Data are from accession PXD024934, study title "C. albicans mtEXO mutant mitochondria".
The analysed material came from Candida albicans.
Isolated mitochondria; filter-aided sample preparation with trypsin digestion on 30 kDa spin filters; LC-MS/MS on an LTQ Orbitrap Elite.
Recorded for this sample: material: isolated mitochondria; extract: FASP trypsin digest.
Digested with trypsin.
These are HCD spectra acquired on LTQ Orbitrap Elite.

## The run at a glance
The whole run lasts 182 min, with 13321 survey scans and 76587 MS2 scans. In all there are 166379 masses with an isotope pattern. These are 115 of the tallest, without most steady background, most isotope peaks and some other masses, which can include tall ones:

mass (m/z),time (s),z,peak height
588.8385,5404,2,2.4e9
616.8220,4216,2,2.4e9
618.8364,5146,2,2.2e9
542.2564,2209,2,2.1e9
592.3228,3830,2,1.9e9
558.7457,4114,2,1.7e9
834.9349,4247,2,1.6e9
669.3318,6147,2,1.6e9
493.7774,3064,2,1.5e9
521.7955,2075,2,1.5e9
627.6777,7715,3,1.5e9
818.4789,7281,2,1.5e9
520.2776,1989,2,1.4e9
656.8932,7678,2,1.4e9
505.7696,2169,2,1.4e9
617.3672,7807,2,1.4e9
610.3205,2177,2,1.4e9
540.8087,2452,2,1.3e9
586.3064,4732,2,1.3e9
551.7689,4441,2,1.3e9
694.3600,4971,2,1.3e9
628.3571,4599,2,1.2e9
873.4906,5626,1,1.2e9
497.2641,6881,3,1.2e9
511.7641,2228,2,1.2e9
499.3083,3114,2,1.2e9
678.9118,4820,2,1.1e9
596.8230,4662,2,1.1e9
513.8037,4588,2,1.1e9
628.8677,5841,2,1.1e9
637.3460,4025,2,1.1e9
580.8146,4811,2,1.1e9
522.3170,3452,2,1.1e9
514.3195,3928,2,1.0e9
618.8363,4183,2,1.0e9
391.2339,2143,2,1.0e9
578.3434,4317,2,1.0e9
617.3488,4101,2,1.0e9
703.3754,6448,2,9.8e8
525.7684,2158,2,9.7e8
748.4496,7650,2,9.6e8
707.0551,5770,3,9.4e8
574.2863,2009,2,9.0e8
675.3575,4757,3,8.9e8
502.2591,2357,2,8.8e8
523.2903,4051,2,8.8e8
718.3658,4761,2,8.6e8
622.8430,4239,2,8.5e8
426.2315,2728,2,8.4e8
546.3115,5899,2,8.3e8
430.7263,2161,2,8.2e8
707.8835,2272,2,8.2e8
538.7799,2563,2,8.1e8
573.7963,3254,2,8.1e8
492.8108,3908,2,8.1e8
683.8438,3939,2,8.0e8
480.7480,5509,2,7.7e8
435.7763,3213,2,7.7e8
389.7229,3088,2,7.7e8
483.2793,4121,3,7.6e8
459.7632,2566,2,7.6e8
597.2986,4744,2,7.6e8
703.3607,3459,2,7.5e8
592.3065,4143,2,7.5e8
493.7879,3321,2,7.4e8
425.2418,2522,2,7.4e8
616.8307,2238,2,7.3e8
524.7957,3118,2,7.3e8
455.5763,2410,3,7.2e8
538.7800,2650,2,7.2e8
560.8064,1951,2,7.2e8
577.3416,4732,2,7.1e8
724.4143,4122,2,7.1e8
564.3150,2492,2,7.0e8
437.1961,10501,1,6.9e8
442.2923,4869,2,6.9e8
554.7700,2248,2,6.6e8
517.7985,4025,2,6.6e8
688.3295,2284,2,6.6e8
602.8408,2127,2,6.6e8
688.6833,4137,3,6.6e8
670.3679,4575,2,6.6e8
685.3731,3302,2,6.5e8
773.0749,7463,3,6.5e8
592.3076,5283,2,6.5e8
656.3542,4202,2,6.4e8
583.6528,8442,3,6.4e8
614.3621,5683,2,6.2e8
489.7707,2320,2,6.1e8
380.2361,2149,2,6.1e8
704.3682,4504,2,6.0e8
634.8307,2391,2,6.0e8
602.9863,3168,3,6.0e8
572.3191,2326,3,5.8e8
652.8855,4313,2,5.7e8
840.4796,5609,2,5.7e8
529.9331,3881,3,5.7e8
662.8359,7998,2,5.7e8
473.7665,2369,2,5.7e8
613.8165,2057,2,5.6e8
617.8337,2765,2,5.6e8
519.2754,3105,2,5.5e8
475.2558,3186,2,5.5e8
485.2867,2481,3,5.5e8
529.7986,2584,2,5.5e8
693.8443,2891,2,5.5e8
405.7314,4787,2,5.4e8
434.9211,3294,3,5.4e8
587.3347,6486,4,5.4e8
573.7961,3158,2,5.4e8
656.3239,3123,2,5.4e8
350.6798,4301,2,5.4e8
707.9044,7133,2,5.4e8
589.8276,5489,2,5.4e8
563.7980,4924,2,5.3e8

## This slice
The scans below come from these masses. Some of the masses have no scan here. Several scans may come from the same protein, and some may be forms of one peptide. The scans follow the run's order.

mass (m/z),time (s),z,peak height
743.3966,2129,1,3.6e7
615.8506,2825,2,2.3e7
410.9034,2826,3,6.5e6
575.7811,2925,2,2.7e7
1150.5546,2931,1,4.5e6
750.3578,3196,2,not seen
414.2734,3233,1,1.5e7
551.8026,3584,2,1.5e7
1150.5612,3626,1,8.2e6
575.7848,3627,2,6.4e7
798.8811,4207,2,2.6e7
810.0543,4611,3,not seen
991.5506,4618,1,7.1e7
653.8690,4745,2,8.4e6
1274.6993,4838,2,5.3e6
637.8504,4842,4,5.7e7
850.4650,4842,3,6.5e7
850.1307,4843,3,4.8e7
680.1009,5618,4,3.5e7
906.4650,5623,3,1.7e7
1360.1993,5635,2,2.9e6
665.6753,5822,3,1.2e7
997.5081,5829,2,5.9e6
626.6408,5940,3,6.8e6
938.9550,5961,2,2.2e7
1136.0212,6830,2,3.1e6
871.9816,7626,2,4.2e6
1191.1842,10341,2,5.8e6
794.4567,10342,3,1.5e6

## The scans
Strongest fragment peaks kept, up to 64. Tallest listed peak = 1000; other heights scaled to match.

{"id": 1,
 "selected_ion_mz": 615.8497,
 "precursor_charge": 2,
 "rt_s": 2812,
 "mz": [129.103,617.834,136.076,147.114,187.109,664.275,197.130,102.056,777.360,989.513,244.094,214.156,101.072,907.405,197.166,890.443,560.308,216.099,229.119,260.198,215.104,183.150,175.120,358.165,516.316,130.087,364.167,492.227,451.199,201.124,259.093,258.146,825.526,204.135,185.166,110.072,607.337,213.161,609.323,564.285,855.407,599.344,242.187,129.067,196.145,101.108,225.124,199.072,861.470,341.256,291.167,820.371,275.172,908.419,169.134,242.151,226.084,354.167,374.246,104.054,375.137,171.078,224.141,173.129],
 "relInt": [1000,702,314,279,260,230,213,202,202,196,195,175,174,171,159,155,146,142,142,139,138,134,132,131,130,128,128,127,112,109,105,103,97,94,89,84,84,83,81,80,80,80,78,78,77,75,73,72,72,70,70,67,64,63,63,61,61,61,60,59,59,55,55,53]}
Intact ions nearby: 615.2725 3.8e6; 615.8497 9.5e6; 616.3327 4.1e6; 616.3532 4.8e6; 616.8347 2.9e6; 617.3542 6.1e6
Fragment annotation:
147.114	y1 +K
204.135	y2 +G
364.167	y3 +C[+57.0215]
492.227	y5 +GA
664.275	y7 +GD
777.360	y8 +L
890.443	y9 +I
989.513	y10 +V
242.187	b2 +KI
341.256	b3 +V
129.103	y1-18
130.087	y1-17
187.109	y2-17
101.108	a1
607.337	parent-17(2+)
244.094	internal DGA
Rank 1: KIVILGDGAC[+57.0215]GK
Certainty: very strong
Close rivals: nothing close
Source protein: GTP-binding protein RHO3 (RHO3, A0A1D8PH96)

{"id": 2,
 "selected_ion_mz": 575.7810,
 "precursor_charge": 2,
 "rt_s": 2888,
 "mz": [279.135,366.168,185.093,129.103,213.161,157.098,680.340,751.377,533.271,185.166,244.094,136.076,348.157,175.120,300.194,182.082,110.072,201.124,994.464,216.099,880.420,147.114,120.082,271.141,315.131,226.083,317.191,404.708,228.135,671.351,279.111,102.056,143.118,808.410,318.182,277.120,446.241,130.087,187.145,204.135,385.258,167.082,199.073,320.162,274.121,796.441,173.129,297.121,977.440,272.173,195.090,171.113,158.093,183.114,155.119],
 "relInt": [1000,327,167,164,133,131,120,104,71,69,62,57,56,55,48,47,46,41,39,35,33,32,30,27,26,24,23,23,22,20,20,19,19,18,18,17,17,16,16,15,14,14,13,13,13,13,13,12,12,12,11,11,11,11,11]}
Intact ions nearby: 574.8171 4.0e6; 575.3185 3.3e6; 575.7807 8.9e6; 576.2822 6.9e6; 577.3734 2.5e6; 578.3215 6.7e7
Fragment annotation:
175.120	y1 +R
446.241	y4 +EAA
533.271	y5 +S
680.340	y6 +F
751.377	y7 +A
880.420	y8 +E
994.464	y9 +N
157.098	b2 +GV
271.141	b3 +N
158.093	y1-17
977.440	y9-17
129.103	a2
297.121	internal NEA-18
315.131	internal NEA
348.157	internal EAF
102.056	imm. E
120.082	imm. F
Rank 1: GVNEAFSEAAR
Certainty: very strong
Close rivals: nothing close
Source protein: GTP-binding protein RHO3 (RHO3, A0A1D8PH96)

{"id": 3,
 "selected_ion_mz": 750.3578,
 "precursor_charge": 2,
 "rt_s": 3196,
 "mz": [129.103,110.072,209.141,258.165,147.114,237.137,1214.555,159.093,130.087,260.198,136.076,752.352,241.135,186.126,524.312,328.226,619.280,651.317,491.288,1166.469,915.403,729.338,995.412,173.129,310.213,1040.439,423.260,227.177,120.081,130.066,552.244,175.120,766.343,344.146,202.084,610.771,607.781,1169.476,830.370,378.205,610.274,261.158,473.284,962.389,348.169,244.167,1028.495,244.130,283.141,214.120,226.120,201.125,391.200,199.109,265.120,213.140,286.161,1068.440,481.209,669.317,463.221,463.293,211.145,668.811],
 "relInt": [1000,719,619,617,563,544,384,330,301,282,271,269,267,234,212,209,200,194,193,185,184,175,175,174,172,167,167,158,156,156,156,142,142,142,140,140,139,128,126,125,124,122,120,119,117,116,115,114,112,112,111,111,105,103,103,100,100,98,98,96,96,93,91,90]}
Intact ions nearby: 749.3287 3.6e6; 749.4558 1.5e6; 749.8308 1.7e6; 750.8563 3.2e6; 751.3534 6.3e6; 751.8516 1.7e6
Fragment annotation:
147.114	y1 +K
729.338	y6
915.403	y8 +AD
1028.495	y9 +I
1214.555	y11 +GE
607.781	y11(2+)
286.161	b2 +WV
129.103	y1-18
130.087	y1-17
258.165	a2
110.072	imm. H
159.093	imm. W
Rank 1: WVGEIADHC[+57.0215]EGVK
Certainty: very strong
Close rivals: nothing close
Source protein: GTP-binding protein RHO3 (RHO3, A0A1D8PH96)

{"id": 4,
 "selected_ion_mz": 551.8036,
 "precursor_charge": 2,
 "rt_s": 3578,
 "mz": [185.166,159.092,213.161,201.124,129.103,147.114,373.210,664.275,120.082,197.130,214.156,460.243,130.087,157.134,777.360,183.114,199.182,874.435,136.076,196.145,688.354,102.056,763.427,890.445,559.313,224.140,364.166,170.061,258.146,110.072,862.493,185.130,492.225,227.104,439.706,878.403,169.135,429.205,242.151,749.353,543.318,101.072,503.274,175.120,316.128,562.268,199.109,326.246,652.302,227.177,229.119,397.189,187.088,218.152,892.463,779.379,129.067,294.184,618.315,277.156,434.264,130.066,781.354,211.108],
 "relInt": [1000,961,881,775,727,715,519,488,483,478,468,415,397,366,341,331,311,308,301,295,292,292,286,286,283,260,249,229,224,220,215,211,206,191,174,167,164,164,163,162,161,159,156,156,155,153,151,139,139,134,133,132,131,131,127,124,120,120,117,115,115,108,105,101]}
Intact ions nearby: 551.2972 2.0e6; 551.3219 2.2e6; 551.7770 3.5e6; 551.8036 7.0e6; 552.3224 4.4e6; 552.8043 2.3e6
Relative to scan 1, the neutral mass is about 128.09 Da lighter. Shared peaks include that scan's y1, y3, y5, y7, y8 and y9. Shifted by that mass: scan 1's b3 to 213.161 (b2 here).
Fragment annotation:
147.114	y1 +K
364.166	y3 +C[+57.0215]G
492.225	y5 +GA
664.275	y7 +GD
777.360	y8 +L
890.445	y9 +I
213.161	b2 +IV
326.246	b3 +I
129.103	y1-18
130.087	y1-17
185.166	a2
Rank 1: IVILGDGAC[+57.0215]GK
Certainty: very strong
Close rivals: nothing close
Source protein: GTP-binding protein RHO3 (RHO3, A0A1D8PH96)
Apparently also in the isolation window: EVWEVSPEK/2 at m/z 551.78, with b2 229.119, y3 373.210, y4 460.243, y5 559.313, y6 688.354, y7 874.435

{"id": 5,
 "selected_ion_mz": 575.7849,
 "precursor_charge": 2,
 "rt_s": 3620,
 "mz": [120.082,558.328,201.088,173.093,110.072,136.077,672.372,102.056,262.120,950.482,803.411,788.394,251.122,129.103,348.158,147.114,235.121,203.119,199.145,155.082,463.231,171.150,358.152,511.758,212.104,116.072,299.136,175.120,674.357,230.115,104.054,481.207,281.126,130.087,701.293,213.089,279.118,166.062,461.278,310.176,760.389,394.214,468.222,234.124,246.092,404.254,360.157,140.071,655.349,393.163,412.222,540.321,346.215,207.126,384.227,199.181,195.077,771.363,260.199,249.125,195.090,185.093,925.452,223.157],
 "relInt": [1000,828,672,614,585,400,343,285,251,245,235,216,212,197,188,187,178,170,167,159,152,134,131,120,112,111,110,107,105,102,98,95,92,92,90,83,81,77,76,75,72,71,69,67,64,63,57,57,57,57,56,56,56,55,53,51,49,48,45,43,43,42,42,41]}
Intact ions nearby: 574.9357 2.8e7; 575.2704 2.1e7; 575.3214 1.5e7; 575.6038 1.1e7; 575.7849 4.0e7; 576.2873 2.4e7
Fragment annotation:
147.114	y1 +K
260.199	y2 +I
404.254	y4 +GS
461.278	y5 +G
558.328	y6 +P
672.372	y7 +N
803.411	y8 +M
950.482	y9 +F
201.088	b2 +AE
348.158	b3 +F
129.103	y1-18
130.087	y1-17
540.321	y6-18
655.349	y7-17
173.093	a2
155.082	internal PG
212.104	internal NP
246.092	internal MN
251.122	internal FM-28
279.118	internal FM
299.136	internal PGGS
393.163	internal FMN
412.222	internal PGGSI
102.056	imm. E
104.054	imm. M
120.082	imm. F
Rank 1: AEFMNPGGSIK
Certainty: very strong
Close rivals: nothing close
Source protein: Cysteine synthase 1 (CAALFM_C704210CA, A0A1D8PRJ1)

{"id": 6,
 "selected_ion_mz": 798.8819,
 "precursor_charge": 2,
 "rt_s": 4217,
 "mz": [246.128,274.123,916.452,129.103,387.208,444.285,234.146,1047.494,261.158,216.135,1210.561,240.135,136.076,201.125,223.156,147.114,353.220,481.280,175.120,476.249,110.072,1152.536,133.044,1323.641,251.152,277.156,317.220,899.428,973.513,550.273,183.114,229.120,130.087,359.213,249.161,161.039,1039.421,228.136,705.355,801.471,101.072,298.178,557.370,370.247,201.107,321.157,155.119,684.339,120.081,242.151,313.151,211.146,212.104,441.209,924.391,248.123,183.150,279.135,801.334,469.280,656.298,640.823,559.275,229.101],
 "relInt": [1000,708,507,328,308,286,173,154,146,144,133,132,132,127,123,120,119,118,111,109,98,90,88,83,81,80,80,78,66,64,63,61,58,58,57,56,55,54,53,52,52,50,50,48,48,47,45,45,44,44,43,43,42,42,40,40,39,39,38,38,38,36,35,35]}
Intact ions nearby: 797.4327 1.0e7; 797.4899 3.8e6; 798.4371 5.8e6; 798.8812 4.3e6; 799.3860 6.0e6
Fragment annotation:
147.114	y1 +K
261.158	y2 +N
476.249	y4 +SQ
705.355	y6 +TQ
916.452	y8 +PN
1047.494	y9 +M
1210.561	y10 +Y
1323.641	y11 +I
274.123	b2 +C[+57.0215]I
387.208	b3 +I
550.273	b4 +Y
129.103	y1-18
130.087	y1-17
899.428	y8-17
133.044	a1
246.128	a2
359.213	a3
201.107	internal MP-28
212.104	internal PN
229.101	internal MP
249.161	internal IY-28
277.156	internal IY
313.151	internal PNT
441.209	internal PNTQ
656.298	internal PNTQSQ
101.072	imm. Q
136.076	imm. Y
Rank 1: C[+57.0215]IIYMPNTQSQNK
Certainty: very strong
Close rivals: nothing close
Source protein: Cysteine synthase 1 (CAALFM_C704210CA, A0A1D8PRJ1)

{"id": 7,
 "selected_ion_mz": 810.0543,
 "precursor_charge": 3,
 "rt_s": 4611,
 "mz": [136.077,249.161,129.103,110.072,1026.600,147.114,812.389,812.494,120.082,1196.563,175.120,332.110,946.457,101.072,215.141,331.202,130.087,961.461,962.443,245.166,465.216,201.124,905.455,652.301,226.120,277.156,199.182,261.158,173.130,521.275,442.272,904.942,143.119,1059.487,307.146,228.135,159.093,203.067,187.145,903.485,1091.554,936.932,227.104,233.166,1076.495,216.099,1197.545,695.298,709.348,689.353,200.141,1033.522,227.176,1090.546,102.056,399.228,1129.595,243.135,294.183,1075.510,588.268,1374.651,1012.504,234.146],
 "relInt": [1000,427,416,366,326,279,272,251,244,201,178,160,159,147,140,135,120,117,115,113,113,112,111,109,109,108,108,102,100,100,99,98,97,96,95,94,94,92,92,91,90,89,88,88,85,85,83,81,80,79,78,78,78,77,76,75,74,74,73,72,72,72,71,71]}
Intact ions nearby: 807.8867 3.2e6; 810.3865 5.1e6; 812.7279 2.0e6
Fragment annotation:
147.114	y1 +K
307.146	y2 +C[+57.0215]
465.216	y4 +GT
1059.487	y10
1196.563	y11 +H
904.942	y17(2+)
962.443	y18(2+) +D
1076.495	y20(2+) +NN
277.156	b2 +LY
129.103	y1-18
130.087	y1-17
249.161	a2
101.072	imm. Q
110.072	imm. H
136.077	imm. Y
Rank 1: LYNNDGSQNIIHDASHALGTC[+57.0215]K
Certainty: strong
Close rivals: nothing close
Source protein: Legume-like lectin family protein (FOB64_004122, A0A8H6BYI8)

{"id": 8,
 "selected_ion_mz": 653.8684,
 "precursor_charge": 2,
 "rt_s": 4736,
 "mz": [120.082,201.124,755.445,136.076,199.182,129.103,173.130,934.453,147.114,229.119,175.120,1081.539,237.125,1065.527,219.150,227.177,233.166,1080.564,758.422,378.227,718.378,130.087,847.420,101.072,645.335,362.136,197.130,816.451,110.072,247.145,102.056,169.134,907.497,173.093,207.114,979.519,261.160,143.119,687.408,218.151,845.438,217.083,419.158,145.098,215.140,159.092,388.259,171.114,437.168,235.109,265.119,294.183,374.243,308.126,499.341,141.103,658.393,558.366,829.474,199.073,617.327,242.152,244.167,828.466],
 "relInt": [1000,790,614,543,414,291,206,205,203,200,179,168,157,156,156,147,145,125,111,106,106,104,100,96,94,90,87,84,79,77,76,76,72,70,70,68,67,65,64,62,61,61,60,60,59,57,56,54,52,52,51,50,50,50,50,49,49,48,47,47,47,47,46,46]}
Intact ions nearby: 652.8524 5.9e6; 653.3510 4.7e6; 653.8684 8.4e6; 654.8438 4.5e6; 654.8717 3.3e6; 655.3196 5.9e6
Fragment annotation:
147.114	y1 +K
218.151	y2 +A
388.259	y4 +AV
558.366	y6 +GL
687.408	y7 +E
816.451	y8 +E
979.519	y9 +Y
1080.564	y10 +T
227.177	b2 +LI
129.103	y1-18
130.087	y1-17
201.124	y2-17
199.182	a2
242.152	internal GLA
102.056	imm. E
136.076	imm. Y
Rank 1: LITYEEGLAVAK
Certainty: very strong
Close rivals: nothing close
Source protein: GTP-binding protein RHO3 (RHO3, A0A1D8PH96)

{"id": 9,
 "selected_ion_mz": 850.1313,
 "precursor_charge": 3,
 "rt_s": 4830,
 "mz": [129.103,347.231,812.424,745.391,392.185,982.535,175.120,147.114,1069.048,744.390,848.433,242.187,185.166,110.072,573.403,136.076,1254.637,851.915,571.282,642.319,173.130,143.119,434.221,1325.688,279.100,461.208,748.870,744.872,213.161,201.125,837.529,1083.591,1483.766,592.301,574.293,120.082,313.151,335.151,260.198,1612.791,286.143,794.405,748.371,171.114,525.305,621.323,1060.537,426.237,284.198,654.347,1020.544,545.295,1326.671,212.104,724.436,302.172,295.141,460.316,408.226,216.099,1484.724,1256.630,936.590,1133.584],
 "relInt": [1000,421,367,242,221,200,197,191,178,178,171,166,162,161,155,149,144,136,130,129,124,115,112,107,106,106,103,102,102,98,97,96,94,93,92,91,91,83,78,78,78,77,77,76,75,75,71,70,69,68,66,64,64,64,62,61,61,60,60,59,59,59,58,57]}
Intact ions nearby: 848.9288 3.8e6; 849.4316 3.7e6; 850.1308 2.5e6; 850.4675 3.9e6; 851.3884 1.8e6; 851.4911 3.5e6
Fragment annotation:
175.120	y1 +R
335.151	y2 +C[+57.0215]
434.221	y3 +V
571.282	y4 +H
286.143	y4(2+)
642.319	y5 +A
812.424	y7 +GL
982.535	y9 +GI
1083.591	y10 +T
1254.637	y12 +GN
1325.688	y13 +A
1483.766	y15 +GT
1612.791	y16 +E
1069.048	y22(2+)
171.114	b2 +GL
284.198	b3 +I
724.436	b8
837.529	b9 +I
936.590	b10 +V
313.151	y5-17(2+)
654.347	y13-18(2+)
1060.537	y22-17(2+)
143.119	a2
212.104	internal PGG
216.099	internal GGT
426.237	internal PGGTI
525.305	internal PGGTIV
110.072	imm. H
Rank 1: GLIKPGGTIVEGTAGNTGIGLAHVC[+57.0215]R
Certainty: very strong
Close rivals: nothing close
Source protein: Cysteine synthase 1 (CAALFM_C704210CA, A0A1D8PRJ1)

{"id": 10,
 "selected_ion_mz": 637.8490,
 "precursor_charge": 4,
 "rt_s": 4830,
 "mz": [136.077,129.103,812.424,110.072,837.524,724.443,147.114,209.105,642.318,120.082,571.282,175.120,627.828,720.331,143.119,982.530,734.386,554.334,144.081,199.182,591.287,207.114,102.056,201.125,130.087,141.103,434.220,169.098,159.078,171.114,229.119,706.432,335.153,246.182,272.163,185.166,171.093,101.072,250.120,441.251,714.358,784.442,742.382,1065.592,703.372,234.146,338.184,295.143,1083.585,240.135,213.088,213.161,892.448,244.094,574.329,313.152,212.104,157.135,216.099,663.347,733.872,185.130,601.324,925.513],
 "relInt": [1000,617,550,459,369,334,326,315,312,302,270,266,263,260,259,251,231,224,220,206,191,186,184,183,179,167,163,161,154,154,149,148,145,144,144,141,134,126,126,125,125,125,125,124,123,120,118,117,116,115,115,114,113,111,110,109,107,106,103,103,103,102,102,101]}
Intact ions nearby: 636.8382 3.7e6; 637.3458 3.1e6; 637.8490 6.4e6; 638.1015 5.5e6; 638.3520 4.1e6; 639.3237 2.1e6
Same neutral mass as scan 9, in a different charge state and at about the same time. Shared peaks include scan 9's y1, y2, y3, y4, y5, y7, y9 and y10.
Fragment annotation:
175.120	y1 +R
335.153	y2 +C[+57.0215]
434.220	y3 +V
571.282	y4 +H
642.318	y5 +A
812.424	y7 +GL
925.513	y8 +I
982.530	y9 +G
1083.585	y10 +T
627.828	y12(2+) +GN
663.347	y13(2+) +A
742.382	y15(2+) +GT
171.114	b2 +GL
724.443	b8
837.524	b9 +I
209.105	y3-17(2+)
313.152	y5-17(2+)
733.872	y15-17(2+)
706.432	b8-18
143.119	a2
212.104	internal PGG
216.099	internal GGT
272.163	internal GTI
102.056	imm. E
110.072	imm. H
Rank 1: GLIKPGGTIVEGTAGNTGIGLAHVC[+57.0215]R
Certainty: very strong
Close rivals: nothing close
Source protein: Cysteine synthase 1 (CAALFM_C704210CA, A0A1D8PRJ1)

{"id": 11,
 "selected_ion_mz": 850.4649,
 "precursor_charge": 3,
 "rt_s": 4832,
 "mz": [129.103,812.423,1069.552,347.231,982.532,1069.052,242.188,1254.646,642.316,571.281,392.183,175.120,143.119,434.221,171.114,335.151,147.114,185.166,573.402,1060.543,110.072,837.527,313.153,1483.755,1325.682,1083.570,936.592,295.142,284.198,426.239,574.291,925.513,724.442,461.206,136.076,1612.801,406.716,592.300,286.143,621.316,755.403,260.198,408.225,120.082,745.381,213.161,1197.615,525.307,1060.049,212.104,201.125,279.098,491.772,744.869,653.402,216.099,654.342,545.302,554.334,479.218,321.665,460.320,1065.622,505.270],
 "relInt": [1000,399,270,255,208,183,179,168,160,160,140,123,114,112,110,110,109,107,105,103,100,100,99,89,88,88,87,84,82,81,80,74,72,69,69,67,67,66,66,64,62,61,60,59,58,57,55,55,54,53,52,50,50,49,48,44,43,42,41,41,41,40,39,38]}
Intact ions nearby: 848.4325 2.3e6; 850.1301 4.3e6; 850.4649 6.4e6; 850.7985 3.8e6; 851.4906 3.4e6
Fragment annotation:
175.120	y1 +R
335.151	y2 +C[+57.0215]
434.221	y3 +V
571.281	y4 +H
286.143	y4(2+)
642.316	y5 +A
321.665	y5(2+)
755.403	y6 +L
812.423	y7 +G
406.716	y7(2+)
925.513	y8 +I
982.532	y9 +G
491.772	y9(2+)
1083.570	y10 +T
1197.615	y11 +N
1254.646	y12 +G
1325.682	y13 +A
1483.755	y15 +GT
1612.801	y16 +E
1069.052	y22(2+)
171.114	b2 +GL
284.198	b3 +I
724.442	b8
837.527	b9 +I
936.592	b10 +V
313.153	y5-17(2+)
654.342	y13-18(2+)
1060.049	y22-18(2+)
1060.543	y22-17(2+)
143.119	a2
185.166	internal IV-28
212.104	internal PGG
213.161	internal IV
216.099	internal NT
242.188	internal IK
426.239	internal PGGTI
525.307	internal PGGTIV
110.072	imm. H
1069.552	y22(2+) 13C
Rank 1: GLIKPGGTIVEGTAGNTGIGLAHVC[+57.0215]R picked at isotope +1
Certainty: very strong
Close rivals: nothing close
Source protein: Cysteine synthase 1 (CAALFM_C704210CA, A0A1D8PRJ1)

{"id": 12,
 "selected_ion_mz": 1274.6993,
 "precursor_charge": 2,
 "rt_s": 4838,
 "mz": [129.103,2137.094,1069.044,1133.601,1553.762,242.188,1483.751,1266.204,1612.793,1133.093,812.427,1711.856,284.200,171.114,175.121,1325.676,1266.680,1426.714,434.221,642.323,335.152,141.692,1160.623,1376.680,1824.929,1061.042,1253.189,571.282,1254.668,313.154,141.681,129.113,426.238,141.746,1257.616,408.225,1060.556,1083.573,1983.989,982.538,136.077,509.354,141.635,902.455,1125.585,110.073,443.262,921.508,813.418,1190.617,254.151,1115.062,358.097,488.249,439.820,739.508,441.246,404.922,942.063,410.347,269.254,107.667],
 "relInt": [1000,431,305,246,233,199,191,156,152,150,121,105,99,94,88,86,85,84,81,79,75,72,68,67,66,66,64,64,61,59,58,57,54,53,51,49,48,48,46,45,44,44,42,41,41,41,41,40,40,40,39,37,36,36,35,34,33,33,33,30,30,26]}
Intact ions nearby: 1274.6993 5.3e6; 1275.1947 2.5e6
The same neutral mass as scan 9, at another charge and at about the same time. Shared peaks include scan 9's y5, y7, y9, y10, y13, y15, y16 and y22(2+).
Fragment annotation:
175.121	y1 +R
335.152	y2 +C[+57.0215]
434.221	y3 +V
571.282	y4 +H
642.323	y5 +A
812.427	y7 +GL
982.538	y9 +GI
1083.573	y10 +T
1254.668	y12 +GN
1325.676	y13 +A
1426.714	y14 +T
1483.751	y15 +G
1612.793	y16 +E
1711.856	y17 +V
1824.929	y18 +I
2137.094	y22
1069.044	y22(2+)
1133.093	y23(2+) +K
171.114	b2 +GL
284.200	b3 +I
509.354	b5 +KP
1060.556	y22-17(2+)
1266.204	parent-17(2+)
242.188	internal IK
313.154	internal PGGT
426.238	internal PGGTI
110.073	imm. H
129.113	imm. R
1133.601	y23(2+) 13C
Rank 1: GLIKPGGTIVEGTAGNTGIGLAHVC[+57.0215]R
Certainty: very strong
Close rivals: nothing close
Source protein: Cysteine synthase 1 (CAALFM_C704210CA, A0A1D8PRJ1)

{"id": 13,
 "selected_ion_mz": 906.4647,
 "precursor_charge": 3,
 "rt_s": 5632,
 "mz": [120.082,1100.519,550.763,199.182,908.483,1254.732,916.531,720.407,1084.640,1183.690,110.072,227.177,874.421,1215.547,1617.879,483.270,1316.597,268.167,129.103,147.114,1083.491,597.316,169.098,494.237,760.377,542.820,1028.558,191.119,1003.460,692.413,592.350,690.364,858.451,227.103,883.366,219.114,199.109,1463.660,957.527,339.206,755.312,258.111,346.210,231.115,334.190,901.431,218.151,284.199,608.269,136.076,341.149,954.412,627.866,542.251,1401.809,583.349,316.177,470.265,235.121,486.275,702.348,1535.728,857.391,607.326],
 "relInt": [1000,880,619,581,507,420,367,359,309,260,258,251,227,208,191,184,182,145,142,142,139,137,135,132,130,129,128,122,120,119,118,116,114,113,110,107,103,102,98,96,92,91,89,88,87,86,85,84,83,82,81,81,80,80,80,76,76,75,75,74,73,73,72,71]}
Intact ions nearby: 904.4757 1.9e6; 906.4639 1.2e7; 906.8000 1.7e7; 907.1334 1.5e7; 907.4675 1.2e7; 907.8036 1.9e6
Fragment annotation:
147.114	y1 +K
218.151	y2 +A
346.210	y3 +Q
483.270	y4 +H
597.316	y5 +N
760.377	y6 +Y
874.421	y7 +N
1003.460	y8 +E
1100.519	y9 +P
550.763	y9(2+)
1215.547	y10 +D
1316.597	y11 +T
1463.660	y12 +F
901.431	y16(2+)
227.177	b2 +LL
284.199	b3 +G
583.349	b6 +AEV
720.407	b7 +H
916.531	b9 +PV
542.820	b11(2+) +PA
1183.690	b12 +V
592.350	b12(2+)
1254.732	b13 +A
627.866	b13(2+)
1401.809	b14 +F
1617.879	b16 +TD
129.103	y1-18
857.391	y7-17
1083.491	y9-17
542.251	y9-17(2+)
199.182	a2
692.413	a7
169.098	internal PA
191.119	internal AF-28
199.109	internal PE-28
219.114	internal AF
227.103	internal PE
235.121	internal HP
258.111	internal GAE
268.167	internal VPA
334.190	internal VHP
339.206	internal PAVA
341.149	internal PEN
486.275	internal PAVAF
755.312	internal PENYNH
110.072	imm. H
120.082	imm. F
136.076	imm. Y
Rank 1: LLGAEVHPVPAVAFTDPENYNHQAK
Certainty: very strong
Close rivals: nothing close
Source protein: Cysteine synthase 1 (CAALFM_C704210CA, A0A1D8PRJ1)

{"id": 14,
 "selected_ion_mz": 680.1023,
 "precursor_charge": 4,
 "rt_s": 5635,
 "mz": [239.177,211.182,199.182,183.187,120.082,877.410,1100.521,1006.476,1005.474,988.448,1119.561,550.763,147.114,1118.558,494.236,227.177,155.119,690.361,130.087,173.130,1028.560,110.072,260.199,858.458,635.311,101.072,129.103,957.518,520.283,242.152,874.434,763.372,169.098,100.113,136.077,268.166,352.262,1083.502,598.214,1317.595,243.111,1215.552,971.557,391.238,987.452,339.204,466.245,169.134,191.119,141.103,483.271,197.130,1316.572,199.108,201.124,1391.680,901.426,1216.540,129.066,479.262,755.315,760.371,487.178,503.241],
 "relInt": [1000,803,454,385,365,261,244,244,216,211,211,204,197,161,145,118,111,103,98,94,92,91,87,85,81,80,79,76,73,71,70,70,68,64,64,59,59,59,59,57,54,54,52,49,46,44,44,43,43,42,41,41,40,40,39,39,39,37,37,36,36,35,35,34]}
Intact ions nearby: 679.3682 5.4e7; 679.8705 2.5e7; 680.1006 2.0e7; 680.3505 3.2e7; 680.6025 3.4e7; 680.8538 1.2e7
The same neutral mass as scan 13, at another charge and at about the same time. The peaks in common include that scan's y4, y6, y7, y9, y9(2+), y10, y11 and y16(2+).
Fragment annotation:
147.114	y1 +K
483.271	y4 +HQA
760.371	y6 +YN
874.434	y7 +N
1100.521	y9 +PE
550.763	y9(2+)
1215.552	y10 +D
1316.572	y11 +T
901.426	y16(2+)
227.177	b2 +LL
129.103	y1-18
130.087	y1-17
201.124	y2-17
466.245	y4-17
1083.502	y9-17
199.182	a2
242.152	internal LGA
268.166	internal VPA
339.204	internal PAVA
755.315	internal PENYNH
101.072	imm. Q
110.072	imm. H
120.082	imm. F
136.077	imm. Y
Rank 1: LLGAEVHPVPAVAFTDPENYNHQAK
Certainty: strong
Close rivals: nothing close
Source protein: Cysteine synthase 1 (CAALFM_C704210CA, A0A1D8PRJ1)

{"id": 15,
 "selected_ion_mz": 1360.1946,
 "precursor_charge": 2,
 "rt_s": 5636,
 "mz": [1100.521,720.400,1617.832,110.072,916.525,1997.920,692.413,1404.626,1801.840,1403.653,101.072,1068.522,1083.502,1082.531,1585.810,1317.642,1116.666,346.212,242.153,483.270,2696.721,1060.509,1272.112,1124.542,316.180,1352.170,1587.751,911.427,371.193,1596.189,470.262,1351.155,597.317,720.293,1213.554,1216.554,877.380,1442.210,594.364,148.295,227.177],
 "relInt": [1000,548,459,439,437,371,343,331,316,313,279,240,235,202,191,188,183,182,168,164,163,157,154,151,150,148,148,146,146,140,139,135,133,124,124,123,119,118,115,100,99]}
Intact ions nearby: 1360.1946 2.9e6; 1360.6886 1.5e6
Fragment annotation:
346.212	y3 +QAK
483.270	y4 +H
597.317	y5 +N
1100.521	y9
1801.840	y16
227.177	b2 +LL
720.400	b7
916.525	b9 +PV
1617.832	b16
1083.502	y9-17
692.413	a7
242.153	internal LGA
371.193	internal LGAE
101.072	imm. Q
110.072	imm. H
Rank 1: LLGAEVHPVPAVAFTDPENYNHQAK picked at isotope +2
Certainty: strong
Close rivals: nothing close
Source protein: Cysteine synthase 1 (CAALFM_C704210CA, A0A1D8PRJ1)

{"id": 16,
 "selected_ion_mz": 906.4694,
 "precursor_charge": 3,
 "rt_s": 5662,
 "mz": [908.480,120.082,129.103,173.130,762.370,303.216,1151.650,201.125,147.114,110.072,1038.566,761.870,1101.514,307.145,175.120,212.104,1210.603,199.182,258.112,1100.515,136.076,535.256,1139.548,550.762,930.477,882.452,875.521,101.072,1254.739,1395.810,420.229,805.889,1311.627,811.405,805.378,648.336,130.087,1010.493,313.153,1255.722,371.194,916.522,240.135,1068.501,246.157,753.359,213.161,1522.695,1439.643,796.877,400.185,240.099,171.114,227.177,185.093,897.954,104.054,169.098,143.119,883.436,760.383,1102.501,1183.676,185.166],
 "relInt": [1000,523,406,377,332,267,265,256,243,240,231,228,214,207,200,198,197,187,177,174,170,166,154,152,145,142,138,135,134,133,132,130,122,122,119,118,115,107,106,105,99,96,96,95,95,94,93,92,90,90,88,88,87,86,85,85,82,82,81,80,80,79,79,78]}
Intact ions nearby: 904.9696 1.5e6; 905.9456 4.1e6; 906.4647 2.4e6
Same neutral mass as scan 14, in a different charge state and at about the same time. Recurring here: that scan's b2, y1, y6, y9 and y9(2+).
Fragment annotation:
147.114	y1 +K
760.383	y6
1100.515	y9 +PEN
550.762	y9(2+)
227.177	b2 +LL
916.522	b9
1183.676	b12 +PAV
1254.739	b13 +A
129.103	y1-18
130.087	y1-17
201.125	y2-17
199.182	a2
240.099	internal GAE-18
258.112	internal GAE
371.194	internal LGAE
101.072	imm. Q
110.072	imm. H
120.082	imm. F
136.076	imm. Y
1101.514	y9 13C
Rank 1: LLGAEVHPVPAVAFTDPENYNHQAK
Certainty: strong
Close rivals: nothing close
Source protein: Cysteine synthase 1 (CAALFM_C704210CA, A0A1D8PRJ1)

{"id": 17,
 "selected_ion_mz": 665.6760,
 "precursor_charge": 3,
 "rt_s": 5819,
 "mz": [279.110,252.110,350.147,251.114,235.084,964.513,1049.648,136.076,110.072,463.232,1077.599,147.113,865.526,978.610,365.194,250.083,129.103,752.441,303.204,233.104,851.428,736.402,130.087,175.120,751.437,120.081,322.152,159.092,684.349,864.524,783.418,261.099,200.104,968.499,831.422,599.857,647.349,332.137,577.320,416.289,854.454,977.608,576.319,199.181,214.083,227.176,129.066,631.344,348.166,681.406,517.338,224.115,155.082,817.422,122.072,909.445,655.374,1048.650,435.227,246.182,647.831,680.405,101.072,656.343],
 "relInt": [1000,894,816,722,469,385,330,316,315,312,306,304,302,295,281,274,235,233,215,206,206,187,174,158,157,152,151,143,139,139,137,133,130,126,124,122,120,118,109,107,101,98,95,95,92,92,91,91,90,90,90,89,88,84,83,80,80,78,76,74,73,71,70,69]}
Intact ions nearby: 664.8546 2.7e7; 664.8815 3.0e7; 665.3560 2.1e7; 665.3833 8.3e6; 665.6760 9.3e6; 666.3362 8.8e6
Fragment annotation:
147.113	y1 +K
631.344	y6
817.422	y7 +W
200.104	b2 +QA
129.103	y1-18
130.087	y1-17
101.072	a1
110.072	imm. H
159.092	imm. W
Rank 1: QAHIETTGPEIWAQLDGK picked at isotope +1
Certainty: weak
Close rivals: nothing close
Source protein: Cysteine synthase 1 (CAALFM_C704210CA, A0A1D8PRJ1), if the peptide is right

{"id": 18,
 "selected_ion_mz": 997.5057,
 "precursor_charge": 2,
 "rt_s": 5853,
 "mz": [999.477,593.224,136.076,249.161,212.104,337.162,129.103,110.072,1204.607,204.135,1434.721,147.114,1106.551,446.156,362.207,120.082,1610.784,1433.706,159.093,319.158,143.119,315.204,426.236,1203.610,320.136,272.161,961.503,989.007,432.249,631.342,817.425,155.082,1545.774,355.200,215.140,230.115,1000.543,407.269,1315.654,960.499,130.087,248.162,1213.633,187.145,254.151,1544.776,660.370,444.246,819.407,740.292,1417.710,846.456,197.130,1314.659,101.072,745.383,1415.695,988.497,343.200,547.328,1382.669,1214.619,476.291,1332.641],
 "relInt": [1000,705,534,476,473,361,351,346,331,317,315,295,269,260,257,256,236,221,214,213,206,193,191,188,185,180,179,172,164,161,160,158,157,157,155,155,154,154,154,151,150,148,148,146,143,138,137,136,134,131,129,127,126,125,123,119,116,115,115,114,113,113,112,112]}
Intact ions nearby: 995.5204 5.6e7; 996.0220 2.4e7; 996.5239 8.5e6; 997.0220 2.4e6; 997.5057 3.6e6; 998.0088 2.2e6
Fragment annotation:
147.114	y1 +K
204.135	y2 +G
319.158	y3 +D
432.249	y4 +L
631.342	y6 +AQ
817.425	y7 +W
1213.633	y11
1314.659	y12 +T
1415.695	y13 +T
1544.776	y14 +E
337.162	b3 +QAH
1434.721	b13
129.103	y1-18
130.087	y1-17
320.136	b3-17
1417.710	b13-17
101.072	a1
988.497	parent-18(2+)
989.007	parent-17(2+)
110.072	imm. H
159.093	imm. W
1315.654	y12 13C
1545.774	y14 13C
Rank 1: QAHIETTGPEIWAQLDGK
Certainty: very strong
Close rivals: nothing close
Source protein: Cysteine synthase 1 (CAALFM_C704210CA, A0A1D8PRJ1)

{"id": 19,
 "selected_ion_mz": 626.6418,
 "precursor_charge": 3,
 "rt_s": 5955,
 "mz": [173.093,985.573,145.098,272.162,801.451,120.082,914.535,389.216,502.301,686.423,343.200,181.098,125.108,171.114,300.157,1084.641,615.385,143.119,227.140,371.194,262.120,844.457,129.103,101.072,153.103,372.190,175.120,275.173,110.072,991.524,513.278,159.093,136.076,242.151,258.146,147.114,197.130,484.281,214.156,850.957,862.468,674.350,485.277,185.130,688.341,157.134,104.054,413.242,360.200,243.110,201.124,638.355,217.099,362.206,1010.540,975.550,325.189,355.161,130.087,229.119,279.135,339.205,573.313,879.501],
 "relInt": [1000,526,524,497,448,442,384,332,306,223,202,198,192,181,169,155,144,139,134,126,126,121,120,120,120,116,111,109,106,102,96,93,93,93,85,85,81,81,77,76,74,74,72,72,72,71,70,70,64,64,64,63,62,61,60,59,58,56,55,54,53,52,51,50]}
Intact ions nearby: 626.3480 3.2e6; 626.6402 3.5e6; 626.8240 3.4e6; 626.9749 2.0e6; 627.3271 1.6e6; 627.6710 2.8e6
Fragment annotation:
175.120	y1 +R
360.200	y3 +AN
573.313	y5 +NV
688.341	y6 +D
229.119	b2 +LD
201.124	a2
101.072	imm. Q
120.082	imm. F
159.093	imm. W
Rank 1: LDNAVWTNQFDNVANR picked at isotope +1
Certainty: weak
Close rivals: nothing close
Source protein: Cysteine synthase 1 (CAALFM_C704210CA, A0A1D8PRJ1), if the peptide is right

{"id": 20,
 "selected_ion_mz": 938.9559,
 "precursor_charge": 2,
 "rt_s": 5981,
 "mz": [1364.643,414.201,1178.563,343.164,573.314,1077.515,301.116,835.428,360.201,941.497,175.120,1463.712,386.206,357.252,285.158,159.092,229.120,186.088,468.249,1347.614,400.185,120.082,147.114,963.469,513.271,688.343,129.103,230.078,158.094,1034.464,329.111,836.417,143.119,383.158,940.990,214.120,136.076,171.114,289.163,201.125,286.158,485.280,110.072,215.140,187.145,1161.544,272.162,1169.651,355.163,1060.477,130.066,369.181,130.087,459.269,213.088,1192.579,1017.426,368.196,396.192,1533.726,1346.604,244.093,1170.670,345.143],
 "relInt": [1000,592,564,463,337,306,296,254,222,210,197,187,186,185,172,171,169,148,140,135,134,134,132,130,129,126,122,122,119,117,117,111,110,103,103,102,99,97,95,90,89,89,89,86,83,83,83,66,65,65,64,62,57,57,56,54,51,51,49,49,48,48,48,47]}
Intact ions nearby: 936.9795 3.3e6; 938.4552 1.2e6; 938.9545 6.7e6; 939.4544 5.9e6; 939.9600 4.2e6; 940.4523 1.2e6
Fragment annotation:
175.120	y1 +R
289.163	y2 +N
360.201	y3 +A
459.269	y4 +V
573.314	y5 +N
688.343	y6 +D
963.469	y8 +QF
1077.515	y9 +N
1178.563	y10 +T
1364.643	y11 +W
1463.712	y12 +V
229.120	b2 +LD
343.164	b3 +N
414.201	b4 +A
513.271	b5 +V
158.094	y1-17
1161.544	y10-17
1347.614	y11-17
396.192	b4-18
201.125	a2
386.206	a4
143.119	internal AV-28
171.114	internal AV
186.088	internal NA
214.120	internal NV
230.078	internal DN
285.158	internal NAV
286.158	internal VW
301.116	internal DNA
400.185	internal DNAV
120.082	imm. F
159.092	imm. W
Rank 1: LDNAVWTNQFDNVANR
Certainty: very strong
Close rivals: nothing close
Source protein: Cysteine synthase 1 (CAALFM_C704210CA, A0A1D8PRJ1)

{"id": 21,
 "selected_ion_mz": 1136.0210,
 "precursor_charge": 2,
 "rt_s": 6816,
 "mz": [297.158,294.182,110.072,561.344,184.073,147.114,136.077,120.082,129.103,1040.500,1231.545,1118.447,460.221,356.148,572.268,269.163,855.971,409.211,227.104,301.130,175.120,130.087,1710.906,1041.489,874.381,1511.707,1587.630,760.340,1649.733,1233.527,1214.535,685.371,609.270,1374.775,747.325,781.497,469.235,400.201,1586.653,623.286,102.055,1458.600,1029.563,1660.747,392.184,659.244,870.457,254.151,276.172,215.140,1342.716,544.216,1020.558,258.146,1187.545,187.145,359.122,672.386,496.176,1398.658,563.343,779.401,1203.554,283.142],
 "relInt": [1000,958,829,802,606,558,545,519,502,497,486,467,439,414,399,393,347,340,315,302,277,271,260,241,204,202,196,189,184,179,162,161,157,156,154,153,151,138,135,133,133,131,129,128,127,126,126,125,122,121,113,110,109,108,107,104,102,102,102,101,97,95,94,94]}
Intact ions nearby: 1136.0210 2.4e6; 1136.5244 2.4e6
Fragment annotation: nothing assigned
Rank 1: no peptide assigned

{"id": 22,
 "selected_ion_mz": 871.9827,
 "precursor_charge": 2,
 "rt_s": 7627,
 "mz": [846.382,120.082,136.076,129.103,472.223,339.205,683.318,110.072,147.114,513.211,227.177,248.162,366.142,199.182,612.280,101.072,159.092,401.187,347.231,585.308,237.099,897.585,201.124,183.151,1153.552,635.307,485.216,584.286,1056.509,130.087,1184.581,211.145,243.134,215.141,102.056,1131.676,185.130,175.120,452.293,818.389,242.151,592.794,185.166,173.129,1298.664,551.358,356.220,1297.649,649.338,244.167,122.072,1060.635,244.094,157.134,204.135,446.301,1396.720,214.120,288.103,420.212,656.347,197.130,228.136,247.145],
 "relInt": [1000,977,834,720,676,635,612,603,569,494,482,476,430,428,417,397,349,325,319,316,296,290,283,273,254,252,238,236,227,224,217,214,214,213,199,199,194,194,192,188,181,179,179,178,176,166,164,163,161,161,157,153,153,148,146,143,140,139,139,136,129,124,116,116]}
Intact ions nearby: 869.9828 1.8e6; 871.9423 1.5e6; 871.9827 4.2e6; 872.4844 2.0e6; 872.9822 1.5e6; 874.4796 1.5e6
Fragment annotation: nothing assigned
Rank 1: no reliable match

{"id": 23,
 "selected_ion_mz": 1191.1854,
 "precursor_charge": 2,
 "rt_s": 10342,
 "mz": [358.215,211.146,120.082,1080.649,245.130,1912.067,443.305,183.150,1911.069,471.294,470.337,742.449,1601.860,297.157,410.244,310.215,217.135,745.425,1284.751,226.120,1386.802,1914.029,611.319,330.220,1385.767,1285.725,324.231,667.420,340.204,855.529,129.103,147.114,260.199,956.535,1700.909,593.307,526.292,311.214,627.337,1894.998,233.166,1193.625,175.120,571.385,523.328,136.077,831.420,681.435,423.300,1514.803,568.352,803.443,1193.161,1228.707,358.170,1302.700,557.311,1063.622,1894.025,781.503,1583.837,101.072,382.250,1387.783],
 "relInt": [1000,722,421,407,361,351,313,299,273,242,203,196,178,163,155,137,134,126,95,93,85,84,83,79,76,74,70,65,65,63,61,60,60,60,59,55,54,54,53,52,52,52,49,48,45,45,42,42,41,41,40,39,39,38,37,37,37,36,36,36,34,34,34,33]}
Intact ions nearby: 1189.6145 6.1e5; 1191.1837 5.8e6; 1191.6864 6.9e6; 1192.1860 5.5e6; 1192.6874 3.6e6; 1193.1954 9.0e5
Fragment annotation:
147.114	y1 +K
260.199	y2 +L
470.337	y4 +PL
571.385	y5 +T
742.449	y7 +GN
855.529	y8 +I
1080.649	y11 +PGA
1284.751	y13 +GF
1385.767	y14 +T
1601.860	y16 +SE
1700.909	y17 +V
1911.069	y19 +PL
211.146	b2 +LP
358.215	b3 +F
471.294	b4 +I
568.352	b5 +P
681.435	b6 +L
129.103	y1-18
667.420	y6-18
1063.622	y11-17
1583.837	y16-18
340.204	b3-18
1894.025	b19-18
1894.998	b19-17
183.150	a2
330.220	a3
443.305	a4
217.135	internal PF-28
226.120	internal PGA
245.130	internal PF
310.215	internal PLV
324.231	internal IPL
423.300	internal IPLV
526.292	internal PLVSE
627.337	internal PLVSET
120.082	imm. F
1912.067	y19 13C
Rank 1: LPFIPLVSETGFPGAIGNTPLLK
Certainty: very strong
Close rivals: nothing close
Source protein: Cysteine synthase 1 (CAALFM_C704210CA, A0A1D8PRJ1)

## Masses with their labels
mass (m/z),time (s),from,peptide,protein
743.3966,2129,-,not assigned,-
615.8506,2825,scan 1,KIVILGDGAC[+57.0215]GK,RHO3
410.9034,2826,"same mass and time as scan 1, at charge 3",KIVILGDGAC[+57.0215]GK,RHO3
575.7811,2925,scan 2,GVNEAFSEAAR,RHO3
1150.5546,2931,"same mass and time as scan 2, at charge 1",GVNEAFSEAAR,RHO3
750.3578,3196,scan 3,WVGEIADHC[+57.0215]EGVK,RHO3
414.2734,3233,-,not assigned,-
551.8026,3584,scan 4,IVILGDGAC[+57.0215]GK,RHO3
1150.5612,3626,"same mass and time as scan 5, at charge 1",AEFMNPGGSIK,Cysteine synthase 1 (A0A1D8PRJ1)
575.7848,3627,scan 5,AEFMNPGGSIK,Cysteine synthase 1 (A0A1D8PRJ1)
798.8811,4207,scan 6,C[+57.0215]IIYMPNTQSQNK,Cysteine synthase 1 (A0A1D8PRJ1)
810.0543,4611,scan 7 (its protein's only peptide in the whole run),LYNNDGSQNIIHDASHALGTC[+57.0215]K,Legume-like lectin family protein (A0A8H6BYI8) (rests on one peptide)
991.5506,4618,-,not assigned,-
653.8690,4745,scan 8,LITYEEGLAVAK,RHO3
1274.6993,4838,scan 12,GLIKPGGTIVEGTAGNTGIGLAHVC[+57.0215]R,Cysteine synthase 1 (A0A1D8PRJ1)
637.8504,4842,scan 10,GLIKPGGTIVEGTAGNTGIGLAHVC[+57.0215]R,Cysteine synthase 1 (A0A1D8PRJ1)
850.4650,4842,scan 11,GLIKPGGTIVEGTAGNTGIGLAHVC[+57.0215]R picked at isotope +1,Cysteine synthase 1 (A0A1D8PRJ1)
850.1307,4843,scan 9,GLIKPGGTIVEGTAGNTGIGLAHVC[+57.0215]R,Cysteine synthase 1 (A0A1D8PRJ1)
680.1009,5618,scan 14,LLGAEVHPVPAVAFTDPENYNHQAK,Cysteine synthase 1 (A0A1D8PRJ1)
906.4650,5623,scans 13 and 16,LLGAEVHPVPAVAFTDPENYNHQAK,Cysteine synthase 1 (A0A1D8PRJ1)
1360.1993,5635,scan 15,LLGAEVHPVPAVAFTDPENYNHQAK picked at isotope +2,Cysteine synthase 1 (A0A1D8PRJ1)
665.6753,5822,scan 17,QAHIETTGPEIWAQLDGK picked at isotope +1 (only a guess),"Cysteine synthase 1 (A0A1D8PRJ1), if the peptide is right"
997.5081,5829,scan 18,QAHIETTGPEIWAQLDGK,Cysteine synthase 1 (A0A1D8PRJ1)
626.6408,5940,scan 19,LDNAVWTNQFDNVANR picked at isotope +1 (uncertain),"Cysteine synthase 1 (A0A1D8PRJ1), if the peptide is right"
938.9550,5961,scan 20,LDNAVWTNQFDNVANR,Cysteine synthase 1 (A0A1D8PRJ1)
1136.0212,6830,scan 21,not assigned,-
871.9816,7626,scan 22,not assigned,-
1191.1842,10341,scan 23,LPFIPLVSETGFPGAIGNTPLLK,Cysteine synthase 1 (A0A1D8PRJ1)
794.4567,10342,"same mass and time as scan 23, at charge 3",LPFIPLVSETGFPGAIGNTPLLK,Cysteine synthase 1 (A0A1D8PRJ1)

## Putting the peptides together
- Scans 1, 2, 3, 4 and 8: 5 peptides of GTP-binding protein RHO3 (RHO3, A0A1D8PH96). These scans cover residues 14-25, 106-118, 149-160 and 177-187 of its 210 residues.
- Scans 5, 6, 9, 10, 11, 12, 13, 14, 15, 16, 18, 20 and 23: 7 peptides of Cysteine synthase 1 (CAALFM_C704210CA, A0A1D8PRJ1). These scans cover residues 20-42, 58-68, 83-108, 114-126, 132-156 and 162-195 of its 365 residues. Scans 17 and 19 may belong here too.